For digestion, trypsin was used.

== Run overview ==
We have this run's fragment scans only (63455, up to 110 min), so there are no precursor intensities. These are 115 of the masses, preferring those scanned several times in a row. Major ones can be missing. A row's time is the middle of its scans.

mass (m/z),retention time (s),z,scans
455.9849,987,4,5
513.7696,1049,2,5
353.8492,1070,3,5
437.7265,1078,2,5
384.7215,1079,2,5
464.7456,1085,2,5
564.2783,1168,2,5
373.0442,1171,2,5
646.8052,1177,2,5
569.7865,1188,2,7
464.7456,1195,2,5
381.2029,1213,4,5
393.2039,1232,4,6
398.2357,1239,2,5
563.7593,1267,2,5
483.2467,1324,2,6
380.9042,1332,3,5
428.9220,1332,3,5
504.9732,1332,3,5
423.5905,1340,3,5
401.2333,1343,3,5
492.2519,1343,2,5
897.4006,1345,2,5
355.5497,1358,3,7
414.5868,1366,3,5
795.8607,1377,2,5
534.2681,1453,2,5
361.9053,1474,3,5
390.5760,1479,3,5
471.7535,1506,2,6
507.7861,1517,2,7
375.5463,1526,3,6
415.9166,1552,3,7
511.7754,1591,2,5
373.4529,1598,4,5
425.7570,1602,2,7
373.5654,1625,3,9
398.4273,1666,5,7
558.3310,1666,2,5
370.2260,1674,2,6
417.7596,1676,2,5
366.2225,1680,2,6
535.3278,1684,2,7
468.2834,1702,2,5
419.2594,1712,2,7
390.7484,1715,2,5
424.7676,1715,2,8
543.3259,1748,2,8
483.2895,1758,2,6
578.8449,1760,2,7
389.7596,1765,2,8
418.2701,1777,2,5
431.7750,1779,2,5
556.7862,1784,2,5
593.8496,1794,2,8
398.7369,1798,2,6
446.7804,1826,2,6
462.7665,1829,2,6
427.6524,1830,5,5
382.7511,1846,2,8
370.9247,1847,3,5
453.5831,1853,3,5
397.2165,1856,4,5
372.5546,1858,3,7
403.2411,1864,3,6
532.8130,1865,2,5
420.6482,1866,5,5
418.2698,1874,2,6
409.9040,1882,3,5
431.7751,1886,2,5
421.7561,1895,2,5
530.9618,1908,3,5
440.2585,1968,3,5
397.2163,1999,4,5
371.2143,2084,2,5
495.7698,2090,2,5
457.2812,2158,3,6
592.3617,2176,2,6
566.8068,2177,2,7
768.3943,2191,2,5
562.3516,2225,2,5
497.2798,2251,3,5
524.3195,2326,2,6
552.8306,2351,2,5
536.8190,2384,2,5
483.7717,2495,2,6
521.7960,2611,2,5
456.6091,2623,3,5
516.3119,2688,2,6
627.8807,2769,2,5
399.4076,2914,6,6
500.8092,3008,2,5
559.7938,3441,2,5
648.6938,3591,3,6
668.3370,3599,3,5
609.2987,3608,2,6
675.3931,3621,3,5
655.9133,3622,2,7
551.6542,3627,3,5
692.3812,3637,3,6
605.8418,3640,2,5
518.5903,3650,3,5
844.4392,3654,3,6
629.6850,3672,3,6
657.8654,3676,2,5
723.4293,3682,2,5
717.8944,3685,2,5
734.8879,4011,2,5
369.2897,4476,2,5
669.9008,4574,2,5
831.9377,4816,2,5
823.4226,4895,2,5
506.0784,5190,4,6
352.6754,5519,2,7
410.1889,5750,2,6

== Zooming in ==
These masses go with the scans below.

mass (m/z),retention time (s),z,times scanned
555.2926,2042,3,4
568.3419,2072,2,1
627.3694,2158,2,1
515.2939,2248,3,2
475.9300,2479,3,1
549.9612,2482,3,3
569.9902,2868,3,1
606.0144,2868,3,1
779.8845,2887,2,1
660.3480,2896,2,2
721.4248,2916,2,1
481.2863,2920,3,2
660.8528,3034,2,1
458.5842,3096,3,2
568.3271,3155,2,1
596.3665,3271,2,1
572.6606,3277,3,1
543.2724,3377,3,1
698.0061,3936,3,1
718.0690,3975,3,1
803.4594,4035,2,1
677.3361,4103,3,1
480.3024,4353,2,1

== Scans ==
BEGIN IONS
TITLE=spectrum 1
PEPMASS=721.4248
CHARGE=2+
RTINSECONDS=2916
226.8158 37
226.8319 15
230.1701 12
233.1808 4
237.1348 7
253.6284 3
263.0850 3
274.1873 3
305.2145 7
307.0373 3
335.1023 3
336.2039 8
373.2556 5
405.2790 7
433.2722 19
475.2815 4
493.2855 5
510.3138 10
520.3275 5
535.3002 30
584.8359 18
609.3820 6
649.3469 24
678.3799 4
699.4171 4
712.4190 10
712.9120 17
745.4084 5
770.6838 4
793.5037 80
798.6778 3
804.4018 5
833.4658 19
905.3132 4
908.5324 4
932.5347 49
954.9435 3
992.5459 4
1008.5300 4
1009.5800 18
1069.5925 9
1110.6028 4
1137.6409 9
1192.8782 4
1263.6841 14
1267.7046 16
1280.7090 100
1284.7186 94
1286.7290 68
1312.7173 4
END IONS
Peptide call: [TMTpro]-QTDAIVHVVR
Match probability: 99%
Next best: -
Marked peaks: 237.13 is int. VH, 274.19 is y(2), 305.21 is tag ion, 336.20 is int. VHV, 373.26 is y(3), 405.28 is a(1), 433.27 is b(1), 493.29 is y(4)-17, 510.31 is y(4), 535.30 is b(7)^2, 584.84 is b(8)^2, 609.38 is y(5), 649.35 is b(3), 712.42 is p-18^2, 712.91 is p-17^2, 793.50 is y(7), 833.47 is b(5), 908.53 is y(8), 932.53 is b(6), 992.55 is y(9)-17, 1009.58 is y(9), 1069.59 is b(7)

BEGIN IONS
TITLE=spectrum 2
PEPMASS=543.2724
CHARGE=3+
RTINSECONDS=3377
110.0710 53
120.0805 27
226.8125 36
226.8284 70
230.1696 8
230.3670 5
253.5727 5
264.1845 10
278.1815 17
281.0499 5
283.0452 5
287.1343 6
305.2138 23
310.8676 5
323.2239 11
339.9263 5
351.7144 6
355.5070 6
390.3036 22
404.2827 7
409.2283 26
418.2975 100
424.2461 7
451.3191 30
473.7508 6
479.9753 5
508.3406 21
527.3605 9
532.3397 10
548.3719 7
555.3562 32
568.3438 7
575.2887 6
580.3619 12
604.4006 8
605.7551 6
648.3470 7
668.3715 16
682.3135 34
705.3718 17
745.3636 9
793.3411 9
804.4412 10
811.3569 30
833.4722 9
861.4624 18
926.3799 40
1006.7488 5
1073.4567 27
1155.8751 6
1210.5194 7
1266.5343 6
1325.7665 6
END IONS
Peptide call: [TMTpro]-IHFDEGSSFER
Match probability: 99%
Next best: -
Marked peaks: 110.07 is Imm-H, 120.08 is Imm-F, 278.18 is b(2)^2, 287.13 is y(2)-17, 305.21 is tag ion, 351.71 is b(3)^2, 390.30 is a(1), 409.23 is b(4)^2, 418.30 is b(1), 473.75 is b(5)^2, 527.36 is a(2), 555.36 is b(2), 605.76 is y(10)^2, 682.31 is y(6), 793.34 is y(7)-18, 811.36 is y(7), 926.38 is y(8), 1073.46 is y(9), 1210.52 is y(10)

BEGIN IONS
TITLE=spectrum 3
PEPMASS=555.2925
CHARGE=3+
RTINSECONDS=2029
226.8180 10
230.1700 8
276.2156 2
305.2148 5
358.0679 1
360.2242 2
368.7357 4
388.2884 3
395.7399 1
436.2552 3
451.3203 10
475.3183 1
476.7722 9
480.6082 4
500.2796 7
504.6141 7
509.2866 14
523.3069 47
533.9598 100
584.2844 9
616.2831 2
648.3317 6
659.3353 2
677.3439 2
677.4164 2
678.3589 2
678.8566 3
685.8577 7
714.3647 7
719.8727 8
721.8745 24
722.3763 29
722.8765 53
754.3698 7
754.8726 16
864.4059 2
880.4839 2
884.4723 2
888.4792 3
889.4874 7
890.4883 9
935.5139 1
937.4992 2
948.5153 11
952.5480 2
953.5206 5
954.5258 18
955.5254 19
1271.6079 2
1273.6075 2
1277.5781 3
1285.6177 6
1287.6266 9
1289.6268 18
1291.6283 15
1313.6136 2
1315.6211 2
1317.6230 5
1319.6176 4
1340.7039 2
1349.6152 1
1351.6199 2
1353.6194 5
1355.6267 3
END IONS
Peptide call: [TMTpro]-MM[Oxidation]ESEREK[TMTpro]
Match probability: 75%
Next best: [TMTpro]-M[Oxidation]MESEREK[TMTpro] (10%)
Too few site-determining ions to place the modification firmly.
Marked peaks, assuming the first: 305.21 is tag ion, 360.22 is y(3)-17^2, 368.74 is y(3)^2, 436.26 is b(1), 451.32 is y(1), 476.77 is y(5)^2, 533.96 is p-64^3, 648.33 is b(3)-64, 864.41 is b(5)-64, 935.51 is y(5)-17, 952.55 is y(5)

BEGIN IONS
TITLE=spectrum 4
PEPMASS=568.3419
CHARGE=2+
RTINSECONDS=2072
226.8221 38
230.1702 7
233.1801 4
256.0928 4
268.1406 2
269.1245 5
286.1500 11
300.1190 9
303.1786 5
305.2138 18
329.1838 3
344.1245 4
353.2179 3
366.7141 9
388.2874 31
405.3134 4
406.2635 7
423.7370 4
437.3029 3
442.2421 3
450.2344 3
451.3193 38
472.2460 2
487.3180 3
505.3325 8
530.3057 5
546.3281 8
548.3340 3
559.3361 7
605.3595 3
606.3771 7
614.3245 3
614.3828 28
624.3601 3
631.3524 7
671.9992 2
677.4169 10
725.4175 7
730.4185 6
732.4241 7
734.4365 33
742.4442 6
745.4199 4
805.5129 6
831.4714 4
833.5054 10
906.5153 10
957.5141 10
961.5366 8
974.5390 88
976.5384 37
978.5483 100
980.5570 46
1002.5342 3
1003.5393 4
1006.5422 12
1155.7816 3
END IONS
Peptide call: [TMTpro]-TVTAGVQR
Match probability: 99%
Next best: -
Marked peaks: 286.15 is y(2)-17, 303.18 is y(2), 305.21 is tag ion, 406.26 is b(1), 442.24 is y(4)-17, 487.32 is b(2)-18, 505.33 is b(2), 530.31 is y(5), 559.34 is p-18^2, 606.38 is b(3), 614.32 is y(6)-17, 631.35 is y(6), 677.42 is b(4), 730.42 is y(7), 734.44 is b(5), 805.51 is a(6), 833.51 is b(6)

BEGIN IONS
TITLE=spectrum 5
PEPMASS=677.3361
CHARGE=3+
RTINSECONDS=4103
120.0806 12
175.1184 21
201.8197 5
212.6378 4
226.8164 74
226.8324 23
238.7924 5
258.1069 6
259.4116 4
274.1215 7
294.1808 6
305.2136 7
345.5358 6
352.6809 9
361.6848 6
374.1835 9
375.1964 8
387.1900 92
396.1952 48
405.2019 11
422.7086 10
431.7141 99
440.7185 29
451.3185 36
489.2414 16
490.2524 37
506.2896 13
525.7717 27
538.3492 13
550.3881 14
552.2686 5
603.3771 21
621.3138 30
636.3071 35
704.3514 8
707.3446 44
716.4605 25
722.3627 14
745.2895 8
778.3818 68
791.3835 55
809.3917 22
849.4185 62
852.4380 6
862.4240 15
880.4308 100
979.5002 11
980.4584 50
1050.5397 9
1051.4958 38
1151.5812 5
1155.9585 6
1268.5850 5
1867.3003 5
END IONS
Peptide call: [TMTpro]-GGSDTSAVAMAAAFNAER
Match probability: 99%
Next best: -
Marked peaks: 120.08 is Imm-F, 175.12 is y(1), 274.12 is int. AMA, 305.21 is tag ion, 375.20 is y(3), 489.24 is y(4), 506.29 is b(3), 621.31 is b(4), 636.31 is y(5), 704.35 is b(5)-18, 707.34 is y(6), 722.36 is b(5), 778.38 is y(7), 791.38 is b(6)-18, 809.39 is b(6), 849.42 is y(8), 852.44 is a(7), 862.42 is b(7)-18, 880.43 is b(7), 979.50 is b(8), 980.46 is y(9), 1050.54 is b(9), 1051.50 is y(10)

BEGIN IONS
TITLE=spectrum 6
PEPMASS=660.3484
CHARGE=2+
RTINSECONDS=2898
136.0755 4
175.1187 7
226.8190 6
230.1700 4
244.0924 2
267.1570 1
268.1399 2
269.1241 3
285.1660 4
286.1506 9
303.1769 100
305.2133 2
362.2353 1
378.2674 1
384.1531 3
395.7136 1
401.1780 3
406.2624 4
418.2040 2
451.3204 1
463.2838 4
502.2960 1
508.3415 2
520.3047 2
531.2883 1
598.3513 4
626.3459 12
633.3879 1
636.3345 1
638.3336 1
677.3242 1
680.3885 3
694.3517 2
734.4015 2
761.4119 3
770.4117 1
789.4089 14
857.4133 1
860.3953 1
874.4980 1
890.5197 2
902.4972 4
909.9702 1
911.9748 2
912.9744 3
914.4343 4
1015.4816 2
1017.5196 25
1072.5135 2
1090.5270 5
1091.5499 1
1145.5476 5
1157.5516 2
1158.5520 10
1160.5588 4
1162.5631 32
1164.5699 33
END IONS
Peptide call: [TMTpro]-TGYYLDQR
Match probability: 99%
Next best: -
Marked peaks: 136.08 is Imm-Y, 175.12 is y(1), 244.09 is int. DQ, 285.17 is y(2)-18, 286.15 is y(2)-17, 303.18 is y(2), 305.21 is tag ion, 378.27 is a(1), 384.15 is int. GYY, 401.18 is y(3)-17, 406.26 is b(1), 418.20 is y(3), 463.28 is b(2), 531.29 is y(4), 598.35 is a(3), 626.35 is b(3), 677.32 is y(5)-17, 694.35 is y(5), 761.41 is a(4), 789.41 is b(4), 857.41 is y(6), 874.50 is a(5), 902.50 is b(5), 914.43 is y(7), 1017.52 is b(6)

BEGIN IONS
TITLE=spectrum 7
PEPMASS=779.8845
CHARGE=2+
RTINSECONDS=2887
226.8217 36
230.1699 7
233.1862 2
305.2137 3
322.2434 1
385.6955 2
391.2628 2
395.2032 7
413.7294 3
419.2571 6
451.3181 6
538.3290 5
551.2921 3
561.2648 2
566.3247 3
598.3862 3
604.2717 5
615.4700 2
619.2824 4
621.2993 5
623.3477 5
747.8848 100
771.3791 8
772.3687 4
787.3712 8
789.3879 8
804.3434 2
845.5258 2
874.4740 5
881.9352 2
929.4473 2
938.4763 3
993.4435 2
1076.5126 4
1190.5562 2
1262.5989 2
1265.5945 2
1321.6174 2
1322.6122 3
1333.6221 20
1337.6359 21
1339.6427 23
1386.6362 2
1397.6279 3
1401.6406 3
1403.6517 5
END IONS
Peptide call: [TMTpro]-NFGM[Oxidation]PAPEGYR
Match probability: 99%
Next best: -
Marked peaks: 305.21 is tag ion, 391.26 is a(1), 395.20 is y(3), 419.26 is b(1), 538.33 is a(2), 566.32 is b(2), 604.27 is y(5)-17, 621.30 is y(5), 623.35 is b(3), 747.88 is p-64^2, 771.38 is p-17^2, 772.37 is y(7)-17, 789.39 is y(7), 874.47 is b(6)-64, 929.45 is y(9)-64, 938.48 is b(6), 993.44 is y(9), 1076.51 is y(10)-64

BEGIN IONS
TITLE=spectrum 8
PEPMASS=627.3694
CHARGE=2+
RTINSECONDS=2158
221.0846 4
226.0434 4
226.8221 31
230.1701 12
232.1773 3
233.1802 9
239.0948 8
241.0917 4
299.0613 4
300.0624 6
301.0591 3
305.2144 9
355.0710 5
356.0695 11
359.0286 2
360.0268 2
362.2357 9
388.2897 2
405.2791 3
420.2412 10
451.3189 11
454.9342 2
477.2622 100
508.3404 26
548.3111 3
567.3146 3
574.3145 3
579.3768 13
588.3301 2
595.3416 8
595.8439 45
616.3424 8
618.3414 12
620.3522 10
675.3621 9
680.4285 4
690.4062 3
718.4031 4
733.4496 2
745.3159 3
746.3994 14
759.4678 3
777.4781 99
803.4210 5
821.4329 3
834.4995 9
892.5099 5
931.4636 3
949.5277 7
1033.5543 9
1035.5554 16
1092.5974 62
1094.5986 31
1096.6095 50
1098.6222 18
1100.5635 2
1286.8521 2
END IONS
Peptide call: [TMTpro]-GDPTAGK[TMTpro]
Match probability: 99%
Next best: -
Marked peaks: 305.21 is tag ion, 362.24 is b(1), 451.32 is y(1), 477.26 is b(2), 508.34 is y(2), 574.31 is b(3), 579.38 is y(3), 675.36 is b(4), 680.43 is y(4), 718.40 is a(5), 746.40 is b(5), 759.47 is y(5)-18, 777.48 is y(5), 803.42 is b(6), 892.51 is y(6)

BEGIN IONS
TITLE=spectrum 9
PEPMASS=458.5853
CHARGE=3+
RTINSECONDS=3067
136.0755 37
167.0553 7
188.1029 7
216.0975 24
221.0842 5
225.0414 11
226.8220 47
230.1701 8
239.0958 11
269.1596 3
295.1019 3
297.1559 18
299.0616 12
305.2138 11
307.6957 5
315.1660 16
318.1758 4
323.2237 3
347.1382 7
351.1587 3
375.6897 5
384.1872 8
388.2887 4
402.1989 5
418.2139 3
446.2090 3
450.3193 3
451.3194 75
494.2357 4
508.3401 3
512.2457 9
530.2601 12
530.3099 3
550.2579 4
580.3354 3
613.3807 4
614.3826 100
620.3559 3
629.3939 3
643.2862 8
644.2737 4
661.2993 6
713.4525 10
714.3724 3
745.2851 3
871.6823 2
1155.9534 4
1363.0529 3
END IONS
Peptide call: NTVSQMVYK[TMTpro]
Match probability: 99%
Next best: -
Marked peaks: 136.08 is Imm-Y, 188.10 is a(2), 216.10 is b(2), 297.16 is b(3)-18, 305.21 is tag ion, 307.70 is y(2)^2, 315.17 is b(3), 347.14 is int. SQM, 384.19 is b(4)-18, 402.20 is b(4), 446.21 is int. VSQM, 451.32 is y(1), 512.25 is b(5)-18, 530.26 is b(5), 614.38 is y(2), 643.29 is b(6)-18, 644.27 is b(6)-17, 661.30 is b(6), 713.45 is y(3)

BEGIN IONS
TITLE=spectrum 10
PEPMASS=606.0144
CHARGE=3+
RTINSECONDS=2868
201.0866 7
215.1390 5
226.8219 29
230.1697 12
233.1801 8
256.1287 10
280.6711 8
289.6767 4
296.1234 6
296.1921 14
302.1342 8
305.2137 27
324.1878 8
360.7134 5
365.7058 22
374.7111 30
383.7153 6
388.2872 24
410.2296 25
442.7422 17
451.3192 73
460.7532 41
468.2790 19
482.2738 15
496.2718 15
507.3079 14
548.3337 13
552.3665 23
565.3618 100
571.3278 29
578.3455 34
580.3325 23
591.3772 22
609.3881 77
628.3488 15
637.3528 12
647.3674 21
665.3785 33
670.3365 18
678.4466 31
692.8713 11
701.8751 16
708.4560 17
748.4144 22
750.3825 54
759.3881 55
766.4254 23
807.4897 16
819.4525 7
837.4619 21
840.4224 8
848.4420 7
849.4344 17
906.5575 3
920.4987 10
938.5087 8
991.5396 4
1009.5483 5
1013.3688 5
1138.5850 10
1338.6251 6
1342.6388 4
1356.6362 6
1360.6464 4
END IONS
Peptide call: [TMTpro]-TTASTATAEINK[TMTpro]
Match probability: 99%
Next best: -
Marked peaks: 302.13 is int. TAE, 305.21 is tag ion, 451.32 is y(1), 507.31 is b(2), 548.33 is y(2)-17, 565.36 is y(2), 578.35 is b(3), 647.37 is b(4)-18, 665.38 is b(4), 678.45 is y(3), 748.41 is b(5)-18, 766.43 is b(5), 807.49 is y(4), 819.45 is b(6)-18, 837.46 is b(6), 920.50 is b(7)-18, 938.51 is b(7), 991.54 is b(8)-18, 1009.55 is b(8), 1138.59 is b(9)

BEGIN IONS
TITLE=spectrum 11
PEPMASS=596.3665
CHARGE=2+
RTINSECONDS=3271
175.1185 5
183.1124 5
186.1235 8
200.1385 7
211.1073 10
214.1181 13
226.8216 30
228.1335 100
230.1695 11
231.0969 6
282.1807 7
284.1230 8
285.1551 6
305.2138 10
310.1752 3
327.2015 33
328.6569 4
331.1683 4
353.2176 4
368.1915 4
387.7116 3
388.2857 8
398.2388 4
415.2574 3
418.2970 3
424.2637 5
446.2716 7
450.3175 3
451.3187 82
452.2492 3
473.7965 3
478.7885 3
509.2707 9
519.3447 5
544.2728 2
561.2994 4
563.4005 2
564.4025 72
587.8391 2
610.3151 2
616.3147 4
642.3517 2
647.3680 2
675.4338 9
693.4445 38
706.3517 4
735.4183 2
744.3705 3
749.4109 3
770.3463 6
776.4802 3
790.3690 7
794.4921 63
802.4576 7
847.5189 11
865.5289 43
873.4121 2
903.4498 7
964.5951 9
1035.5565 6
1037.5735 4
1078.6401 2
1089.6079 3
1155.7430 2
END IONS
Peptide call: INVATELK[TMTpro]
Match probability: 99%
Next best: -
Marked peaks: 186.12 is int. NV-28, 200.14 is a(2), 211.11 is b(2)-17, 214.12 is int. NV, 228.13 is b(2), 231.10 is int. TE, 285.16 is int. NVA, 305.21 is tag ion, 310.18 is b(3)-17, 327.20 is b(3), 398.24 is b(4), 424.26 is y(5)-18^2, 451.32 is y(1), 473.80 is y(6)-18^2, 564.40 is y(2), 610.32 is b(6)-18, 675.43 is y(3)-18, 693.44 is y(3), 776.48 is y(4)-18, 794.49 is y(4), 847.52 is y(5)-18, 865.53 is y(5), 964.60 is y(6), 1078.64 is y(7)

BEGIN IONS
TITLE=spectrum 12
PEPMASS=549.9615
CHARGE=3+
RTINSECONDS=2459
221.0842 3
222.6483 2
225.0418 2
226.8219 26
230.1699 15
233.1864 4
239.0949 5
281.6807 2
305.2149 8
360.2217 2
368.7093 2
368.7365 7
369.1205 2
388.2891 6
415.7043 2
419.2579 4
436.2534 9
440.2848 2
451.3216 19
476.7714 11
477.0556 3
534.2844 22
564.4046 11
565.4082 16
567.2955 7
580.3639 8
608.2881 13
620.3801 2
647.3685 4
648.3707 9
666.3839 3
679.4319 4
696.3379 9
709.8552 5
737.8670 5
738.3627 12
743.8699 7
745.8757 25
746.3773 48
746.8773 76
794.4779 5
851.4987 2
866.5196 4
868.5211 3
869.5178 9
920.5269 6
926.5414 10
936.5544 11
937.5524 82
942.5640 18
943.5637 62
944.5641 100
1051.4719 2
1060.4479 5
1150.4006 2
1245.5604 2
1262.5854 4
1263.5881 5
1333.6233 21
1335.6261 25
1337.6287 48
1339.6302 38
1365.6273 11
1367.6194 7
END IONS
Peptide call: [TMTpro]-MMESEREK[TMTpro]
Match probability: 90%
Next best: -
Marked peaks: 281.68 is y(2)-18^2, 305.21 is tag ion, 360.22 is y(3)-17^2, 368.74 is y(3)^2, 436.25 is b(1), 451.32 is y(1), 476.77 is y(5)^2, 567.30 is b(2), 580.36 is y(2), 696.34 is b(3), 1051.47 is b(6)-17

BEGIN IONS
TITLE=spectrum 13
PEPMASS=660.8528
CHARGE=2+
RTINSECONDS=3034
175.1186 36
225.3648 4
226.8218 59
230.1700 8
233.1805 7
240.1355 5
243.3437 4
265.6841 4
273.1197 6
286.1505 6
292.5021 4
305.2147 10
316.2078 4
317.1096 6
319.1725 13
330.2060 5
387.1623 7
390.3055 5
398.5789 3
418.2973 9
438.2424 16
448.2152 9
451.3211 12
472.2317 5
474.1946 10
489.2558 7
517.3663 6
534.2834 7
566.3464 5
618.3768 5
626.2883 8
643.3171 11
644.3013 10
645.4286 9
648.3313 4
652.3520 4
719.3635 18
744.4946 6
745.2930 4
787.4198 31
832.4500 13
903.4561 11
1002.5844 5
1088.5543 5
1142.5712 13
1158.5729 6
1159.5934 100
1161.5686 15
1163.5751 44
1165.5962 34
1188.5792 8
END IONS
Peptide call: [TMTpro]-GGDNALWQR
Match probability: 75%
Next best: -
Marked peaks: 175.12 is y(1), 286.15 is y(2)-17, 305.21 is tag ion, 472.23 is y(3)-17, 489.26 is y(3), 534.28 is b(3), 648.33 is b(4), 719.36 is b(5), 787.42 is y(6), 832.45 is b(6)

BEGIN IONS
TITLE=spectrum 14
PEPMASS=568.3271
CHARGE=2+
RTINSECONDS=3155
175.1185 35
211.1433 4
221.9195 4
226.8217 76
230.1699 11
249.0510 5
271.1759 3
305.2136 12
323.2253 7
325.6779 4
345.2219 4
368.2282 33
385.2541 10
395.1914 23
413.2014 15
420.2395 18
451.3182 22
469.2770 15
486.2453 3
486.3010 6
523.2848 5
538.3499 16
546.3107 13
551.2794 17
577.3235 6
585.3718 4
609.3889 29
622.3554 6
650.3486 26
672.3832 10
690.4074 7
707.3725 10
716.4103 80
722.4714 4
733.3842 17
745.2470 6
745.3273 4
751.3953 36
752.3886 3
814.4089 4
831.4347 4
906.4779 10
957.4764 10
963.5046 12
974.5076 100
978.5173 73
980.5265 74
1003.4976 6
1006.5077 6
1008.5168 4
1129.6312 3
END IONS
Peptide call: [TMTpro]-DMVTPIR
Match probability: 95%
Next best: -
Marked peaks: 175.12 is y(1), 271.18 is y(2)-17, 305.21 is tag ion, 368.23 is y(3)-17, 385.25 is y(3), 420.24 is b(1), 469.28 is y(4)-17, 486.30 is y(4), 523.28 is a(2), 551.28 is b(2), 585.37 is y(5), 622.36 is a(3), 650.35 is b(3), 716.41 is y(6), 733.38 is b(4)-18, 751.40 is b(4)

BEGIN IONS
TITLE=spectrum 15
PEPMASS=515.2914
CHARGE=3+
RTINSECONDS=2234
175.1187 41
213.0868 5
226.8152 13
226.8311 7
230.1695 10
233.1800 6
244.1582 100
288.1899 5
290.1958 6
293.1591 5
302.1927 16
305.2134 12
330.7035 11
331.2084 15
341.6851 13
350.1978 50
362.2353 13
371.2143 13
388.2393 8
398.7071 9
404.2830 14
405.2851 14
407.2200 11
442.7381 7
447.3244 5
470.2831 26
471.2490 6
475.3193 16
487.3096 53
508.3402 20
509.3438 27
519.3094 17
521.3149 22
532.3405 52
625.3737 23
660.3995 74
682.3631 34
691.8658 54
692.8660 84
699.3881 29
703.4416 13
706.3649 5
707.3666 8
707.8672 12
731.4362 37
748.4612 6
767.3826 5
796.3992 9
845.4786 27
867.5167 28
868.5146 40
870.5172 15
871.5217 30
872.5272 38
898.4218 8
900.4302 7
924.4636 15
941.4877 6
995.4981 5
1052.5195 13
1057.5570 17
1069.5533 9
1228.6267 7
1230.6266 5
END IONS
Peptide call: [TMTpro]-GLGAGANPDVGRR
Match probability: 99%
Next best: -
Marked peaks: 175.12 is y(1), 213.09 is int. PD, 244.16 is y(4)^2, 293.16 is y(5)-17^2, 305.21 is tag ion, 341.69 is y(6)-17^2, 350.20 is y(6)^2, 362.24 is b(1), 371.21 is y(3)-17, 388.24 is y(3), 398.71 is y(7)-17^2, 407.22 is y(7)^2, 442.74 is y(8)^2, 447.32 is a(2), 470.28 is y(4)-17, 471.25 is y(9)^2, 475.32 is b(2), 487.31 is y(4), 532.34 is b(3), 660.40 is b(5), 682.36 is y(6)-17, 699.39 is y(6), 703.44 is a(6), 731.44 is b(6), 796.40 is y(7)-17, 845.48 is b(7), 924.46 is y(9)-17, 941.49 is y(9), 995.50 is y(10)-17, 1052.52 is y(11)-17, 1057.56 is b(9), 1069.55 is y(11)

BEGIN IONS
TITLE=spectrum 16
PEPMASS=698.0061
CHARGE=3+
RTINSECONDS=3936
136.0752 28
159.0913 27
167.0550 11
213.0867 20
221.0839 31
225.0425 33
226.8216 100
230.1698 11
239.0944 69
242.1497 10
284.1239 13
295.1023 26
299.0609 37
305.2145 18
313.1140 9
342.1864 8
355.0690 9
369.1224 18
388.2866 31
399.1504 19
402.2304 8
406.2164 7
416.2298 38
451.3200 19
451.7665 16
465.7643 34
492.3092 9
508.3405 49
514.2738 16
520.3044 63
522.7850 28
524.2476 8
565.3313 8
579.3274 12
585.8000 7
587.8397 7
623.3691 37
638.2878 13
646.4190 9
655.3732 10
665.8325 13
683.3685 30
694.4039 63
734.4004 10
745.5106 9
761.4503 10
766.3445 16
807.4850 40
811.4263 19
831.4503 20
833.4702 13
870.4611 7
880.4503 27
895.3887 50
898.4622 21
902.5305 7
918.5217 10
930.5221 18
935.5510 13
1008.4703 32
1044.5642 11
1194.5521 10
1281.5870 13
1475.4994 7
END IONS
Peptide call: [TMTpro]-SGAYQSWIEQNYEGR
Match probability: 99%
Next best: -
Marked peaks: 136.08 is Imm-Y, 159.09 is Imm-W, 305.21 is tag ion, 492.31 is a(3), 520.30 is b(3), 524.25 is y(4), 638.29 is y(5), 655.37 is a(4), 683.37 is b(4), 766.34 is y(6), 811.43 is b(5), 870.46 is a(6), 880.45 is b(6)-18, 895.39 is y(7), 898.46 is b(6), 1008.47 is y(8), 1194.55 is y(9), 1281.59 is y(10)

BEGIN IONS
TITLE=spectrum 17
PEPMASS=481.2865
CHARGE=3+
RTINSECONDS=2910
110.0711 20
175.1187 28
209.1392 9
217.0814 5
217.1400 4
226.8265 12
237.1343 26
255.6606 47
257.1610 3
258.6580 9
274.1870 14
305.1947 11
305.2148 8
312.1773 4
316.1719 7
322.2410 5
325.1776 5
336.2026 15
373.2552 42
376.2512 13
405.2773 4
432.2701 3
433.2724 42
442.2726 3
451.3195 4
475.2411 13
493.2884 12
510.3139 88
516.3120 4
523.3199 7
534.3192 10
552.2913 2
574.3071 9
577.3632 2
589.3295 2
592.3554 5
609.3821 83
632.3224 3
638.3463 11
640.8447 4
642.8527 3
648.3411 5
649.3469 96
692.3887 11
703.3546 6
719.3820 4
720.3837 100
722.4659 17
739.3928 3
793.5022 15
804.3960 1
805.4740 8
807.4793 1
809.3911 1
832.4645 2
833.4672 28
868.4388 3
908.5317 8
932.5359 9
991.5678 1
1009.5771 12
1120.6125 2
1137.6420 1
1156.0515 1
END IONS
Same neutral mass as scan 1, in a different charge state and at about the same time. The peaks in common include scan 1's b(6), y(2), y(3), y(4), y(5), y(7), y(8) and y(9).
Peptide call: [TMTpro]-QTDAIVHVVR
Match probability: 99%
Next best: -
Marked peaks: 110.07 is Imm-H, 175.12 is y(1), 209.14 is int. VH-28, 217.08 is int. TD, 237.13 is int. VH, 255.66 is y(4)^2, 257.16 is y(2)-17, 274.19 is y(2), 305.19 is y(5)^2, 305.21 is tag ion, 336.20 is int. VHV, 373.26 is y(3), 405.28 is a(1), 433.27 is b(1), 493.29 is y(4)-17, 510.31 is y(4), 516.31 is b(2)-18, 534.32 is b(2), 592.36 is y(5)-17, 609.38 is y(5), 632.32 is b(3)-17, 649.35 is b(3), 692.39 is a(4), 703.35 is b(4)-17, 720.38 is b(4), 722.47 is y(6), 793.50 is y(7), 805.47 is a(5), 833.47 is b(5), 908.53 is y(8), 932.54 is b(6), 991.57 is y(9)-18, 1009.58 is y(9)

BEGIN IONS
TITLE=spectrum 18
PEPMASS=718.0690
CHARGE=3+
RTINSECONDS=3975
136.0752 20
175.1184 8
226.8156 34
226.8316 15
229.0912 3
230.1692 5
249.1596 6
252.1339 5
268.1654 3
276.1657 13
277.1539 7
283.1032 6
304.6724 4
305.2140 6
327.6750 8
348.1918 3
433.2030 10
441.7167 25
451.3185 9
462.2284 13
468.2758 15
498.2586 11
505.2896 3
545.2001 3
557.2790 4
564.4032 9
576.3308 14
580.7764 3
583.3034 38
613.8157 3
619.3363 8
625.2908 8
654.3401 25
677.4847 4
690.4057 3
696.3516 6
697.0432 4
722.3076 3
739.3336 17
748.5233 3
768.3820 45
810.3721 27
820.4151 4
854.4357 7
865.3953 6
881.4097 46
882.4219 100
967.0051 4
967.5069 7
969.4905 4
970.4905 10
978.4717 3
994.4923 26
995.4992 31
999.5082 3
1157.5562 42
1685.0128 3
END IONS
Peptide call: [TMTpro]-AEAPM[Oxidation]GQDGVQAILK[TMTpro]
Match probability: 90%
Next best: -
Marked peaks: 305.21 is tag ion, 451.32 is y(1), 505.29 is b(2), 564.40 is y(2), 576.33 is b(3), 677.48 is y(3), 748.52 is y(4), 820.42 is b(5)
Probably co-isolated: [TMTpro]-YDANNIYLAANYGETR (3+, m/z 718.02): 175.12 is y(1), 276.17 is y(2), 462.23 is y(4), 583.30 is b(2), 625.29 is y(5), 654.34 is b(3), 739.33 is y(6), 768.38 is b(4), 810.37 is y(7), 881.41 is y(8), 882.42 is b(5), 994.49 is y(9), 1157.56 is y(10)

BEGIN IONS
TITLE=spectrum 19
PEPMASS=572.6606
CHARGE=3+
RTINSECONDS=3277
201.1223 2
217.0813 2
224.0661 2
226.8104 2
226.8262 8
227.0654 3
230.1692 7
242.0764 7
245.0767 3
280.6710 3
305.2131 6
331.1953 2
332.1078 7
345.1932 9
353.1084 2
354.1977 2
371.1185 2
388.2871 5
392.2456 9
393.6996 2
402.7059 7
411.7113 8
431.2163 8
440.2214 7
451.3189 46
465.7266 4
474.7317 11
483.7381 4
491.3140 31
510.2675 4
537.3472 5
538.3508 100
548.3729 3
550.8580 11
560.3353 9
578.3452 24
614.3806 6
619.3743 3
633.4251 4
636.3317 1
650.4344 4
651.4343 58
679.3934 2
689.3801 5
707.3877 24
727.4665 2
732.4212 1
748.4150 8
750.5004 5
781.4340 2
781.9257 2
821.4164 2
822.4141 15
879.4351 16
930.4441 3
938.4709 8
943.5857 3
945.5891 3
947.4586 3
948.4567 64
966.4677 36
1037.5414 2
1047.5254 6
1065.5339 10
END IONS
Peptide call: [TMTpro]-SVSEDGSVLSK[TMTpro]
Match probability: 99%
Next best: -
Marked peaks: 201.12 is int. LS, 217.08 is int. SE, 227.07 is int. ED-18, 245.08 is int. ED, 305.21 is tag ion, 332.11 is int. SED, 392.25 is b(1), 451.32 is y(1), 491.31 is b(2), 538.35 is y(2), 560.34 is b(3)-18, 578.35 is b(3), 633.43 is y(3)-18, 651.43 is y(3), 679.39 is a(4), 689.38 is b(4)-18, 707.39 is b(4), 750.50 is y(4), 822.41 is b(5), 879.44 is b(6), 938.47 is a(7), 948.46 is b(7)-18, 966.47 is b(7), 1037.54 is a(8), 1047.53 is b(8)-18, 1065.53 is b(8)

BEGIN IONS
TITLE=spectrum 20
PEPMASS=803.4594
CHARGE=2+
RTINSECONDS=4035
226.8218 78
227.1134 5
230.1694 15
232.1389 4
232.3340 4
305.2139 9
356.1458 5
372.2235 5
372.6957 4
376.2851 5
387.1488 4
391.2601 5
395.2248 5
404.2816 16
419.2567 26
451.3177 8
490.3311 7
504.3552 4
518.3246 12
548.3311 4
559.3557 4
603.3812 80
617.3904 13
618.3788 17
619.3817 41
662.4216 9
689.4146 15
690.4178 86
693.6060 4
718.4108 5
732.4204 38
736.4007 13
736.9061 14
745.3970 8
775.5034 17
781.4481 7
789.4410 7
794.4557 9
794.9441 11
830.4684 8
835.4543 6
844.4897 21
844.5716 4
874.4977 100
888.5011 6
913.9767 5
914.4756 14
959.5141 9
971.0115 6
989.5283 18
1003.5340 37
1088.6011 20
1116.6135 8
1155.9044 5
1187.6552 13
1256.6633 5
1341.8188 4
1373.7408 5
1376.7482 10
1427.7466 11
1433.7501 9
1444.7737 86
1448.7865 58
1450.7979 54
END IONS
Peptide call: [TMTpro]-NVVDGVDITTIR
Match probability: 99%
Next best: -
Marked peaks: 305.21 is tag ion, 372.22 is y(3)-17, 387.15 is int. DGVD, 391.26 is a(1), 419.26 is b(1), 490.33 is a(2), 518.32 is b(2), 603.38 is y(5), 617.39 is b(3), 718.41 is y(6), 732.42 is b(4), 789.44 is b(5), 794.46 is p-18^2, 794.94 is p-17^2, 874.50 is y(8), 888.50 is b(6), 989.53 is y(9), 1003.53 is b(7), 1088.60 is y(10), 1116.61 is b(8), 1187.66 is y(11)

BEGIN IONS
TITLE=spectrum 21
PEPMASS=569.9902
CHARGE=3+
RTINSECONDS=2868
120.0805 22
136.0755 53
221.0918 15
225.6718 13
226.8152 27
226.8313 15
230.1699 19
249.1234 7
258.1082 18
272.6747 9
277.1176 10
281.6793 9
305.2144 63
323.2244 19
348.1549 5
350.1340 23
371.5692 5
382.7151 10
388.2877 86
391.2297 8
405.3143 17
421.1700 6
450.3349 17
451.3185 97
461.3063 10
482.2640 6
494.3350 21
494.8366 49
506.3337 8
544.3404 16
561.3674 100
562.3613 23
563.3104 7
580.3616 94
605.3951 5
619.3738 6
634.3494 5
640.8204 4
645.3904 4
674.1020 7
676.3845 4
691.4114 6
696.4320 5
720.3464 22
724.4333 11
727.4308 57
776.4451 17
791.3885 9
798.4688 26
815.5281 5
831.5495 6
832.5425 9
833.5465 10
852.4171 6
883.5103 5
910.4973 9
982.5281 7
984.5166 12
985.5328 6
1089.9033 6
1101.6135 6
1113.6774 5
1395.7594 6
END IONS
Peptide call: K[TMTpro]QYGEAFEK[TMTpro]
Match probability: 90%
Next best: [TMTpro]-KQYGEAFEK[TMTpro] (10%)
Too few site-determining ions to place the modification firmly.
Marked peaks, assuming the first: 120.08 is Imm-F, 136.08 is Imm-Y, 221.09 is int. YG, 249.12 is int. FE-28, 258.11 is int. GEA, 272.67 is b(2)-17^2, 277.12 is int. FE, 281.68 is y(2)-18^2, 305.21 is tag ion, 348.15 is int. EAF, 350.13 is int. YGE, 382.72 is b(4)-17^2, 391.23 is b(4)^2, 405.31 is a(1), 421.17 is int. YGEA, 451.32 is y(1), 482.26 is b(6)-18^2, 544.34 is b(2)-17, 561.37 is b(2), 580.36 is y(2), 696.43 is a(3), 724.43 is b(3), 727.43 is y(3), 798.47 is y(4), 910.50 is b(5)

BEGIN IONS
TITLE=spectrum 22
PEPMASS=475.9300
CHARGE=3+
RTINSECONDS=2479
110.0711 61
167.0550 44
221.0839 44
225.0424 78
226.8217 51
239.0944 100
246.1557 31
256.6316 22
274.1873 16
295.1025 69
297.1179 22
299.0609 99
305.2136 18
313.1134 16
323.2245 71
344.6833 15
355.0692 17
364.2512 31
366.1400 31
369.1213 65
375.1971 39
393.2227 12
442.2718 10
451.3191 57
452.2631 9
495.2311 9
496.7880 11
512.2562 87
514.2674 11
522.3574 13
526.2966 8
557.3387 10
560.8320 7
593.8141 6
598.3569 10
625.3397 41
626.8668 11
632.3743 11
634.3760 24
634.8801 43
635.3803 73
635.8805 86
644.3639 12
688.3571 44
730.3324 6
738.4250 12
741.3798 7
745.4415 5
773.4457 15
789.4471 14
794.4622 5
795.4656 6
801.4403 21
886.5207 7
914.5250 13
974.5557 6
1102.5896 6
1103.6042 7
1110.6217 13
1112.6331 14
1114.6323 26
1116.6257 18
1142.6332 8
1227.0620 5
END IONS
Peptide call: [TMTpro]-Q[Ammonia-loss]GQSLLHEAR
Match probability: 35%
Next best: [TMTpro]-QGQ[Ammonia-loss]SLLHEAR (35%)
Too few site-determining ions to place the modification firmly.
Marked peaks, assuming the first: 110.07 is Imm-H, 246.16 is y(2), 256.63 is y(4)^2, 305.21 is tag ion, 375.20 is y(3), 495.23 is y(4)-17, 512.26 is y(4), 526.30 is b(7)^2, 625.34 is y(5), 688.36 is b(4), 738.43 is y(6), 773.45 is a(5), 801.44 is b(5), 914.53 is b(6)

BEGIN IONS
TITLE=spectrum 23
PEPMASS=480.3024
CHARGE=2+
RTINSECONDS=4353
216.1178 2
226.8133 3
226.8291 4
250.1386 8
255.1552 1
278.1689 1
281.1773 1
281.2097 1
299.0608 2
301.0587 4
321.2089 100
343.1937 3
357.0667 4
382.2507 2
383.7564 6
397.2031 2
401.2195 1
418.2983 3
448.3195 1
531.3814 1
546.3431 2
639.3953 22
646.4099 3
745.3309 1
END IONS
Peptide call: none found

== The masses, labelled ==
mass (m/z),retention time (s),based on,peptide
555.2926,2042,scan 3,[TMTpro]-MM[Oxidation]ESEREK[TMTpro] (site uncertain)
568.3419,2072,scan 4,[TMTpro]-TVTAGVQR
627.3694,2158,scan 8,[TMTpro]-GDPTAGK[TMTpro]
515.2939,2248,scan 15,[TMTpro]-GLGAGANPDVGRR
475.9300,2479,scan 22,[TMTpro]-Q[Ammonia-loss]GQSLLHEAR (only a guess)
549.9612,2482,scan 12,[TMTpro]-MMESEREK[TMTpro]
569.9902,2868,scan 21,K[TMTpro]QYGEAFEK[TMTpro] (site uncertain)
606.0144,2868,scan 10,[TMTpro]-TTASTATAEINK[TMTpro]
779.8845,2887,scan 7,[TMTpro]-NFGM[Oxidation]PAPEGYR
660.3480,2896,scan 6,[TMTpro]-TGYYLDQR
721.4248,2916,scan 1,[TMTpro]-QTDAIVHVVR
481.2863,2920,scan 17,[TMTpro]-QTDAIVHVVR
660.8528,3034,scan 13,[TMTpro]-GGDNALWQR (uncertain)
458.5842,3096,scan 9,NTVSQMVYK[TMTpro]
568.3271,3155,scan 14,[TMTpro]-DMVTPIR
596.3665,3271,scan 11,INVATELK[TMTpro]
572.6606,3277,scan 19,[TMTpro]-SVSEDGSVLSK[TMTpro]
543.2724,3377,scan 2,[TMTpro]-IHFDEGSSFER
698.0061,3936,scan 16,[TMTpro]-SGAYQSWIEQNYEGR
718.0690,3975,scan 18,[TMTpro]-AEAPM[Oxidation]GQDGVQAILK[TMTpro]
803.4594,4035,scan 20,[TMTpro]-NVVDGVDITTIR
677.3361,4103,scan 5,[TMTpro]-GGSDTSAVAMAAAFNAER
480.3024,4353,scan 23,unlabelled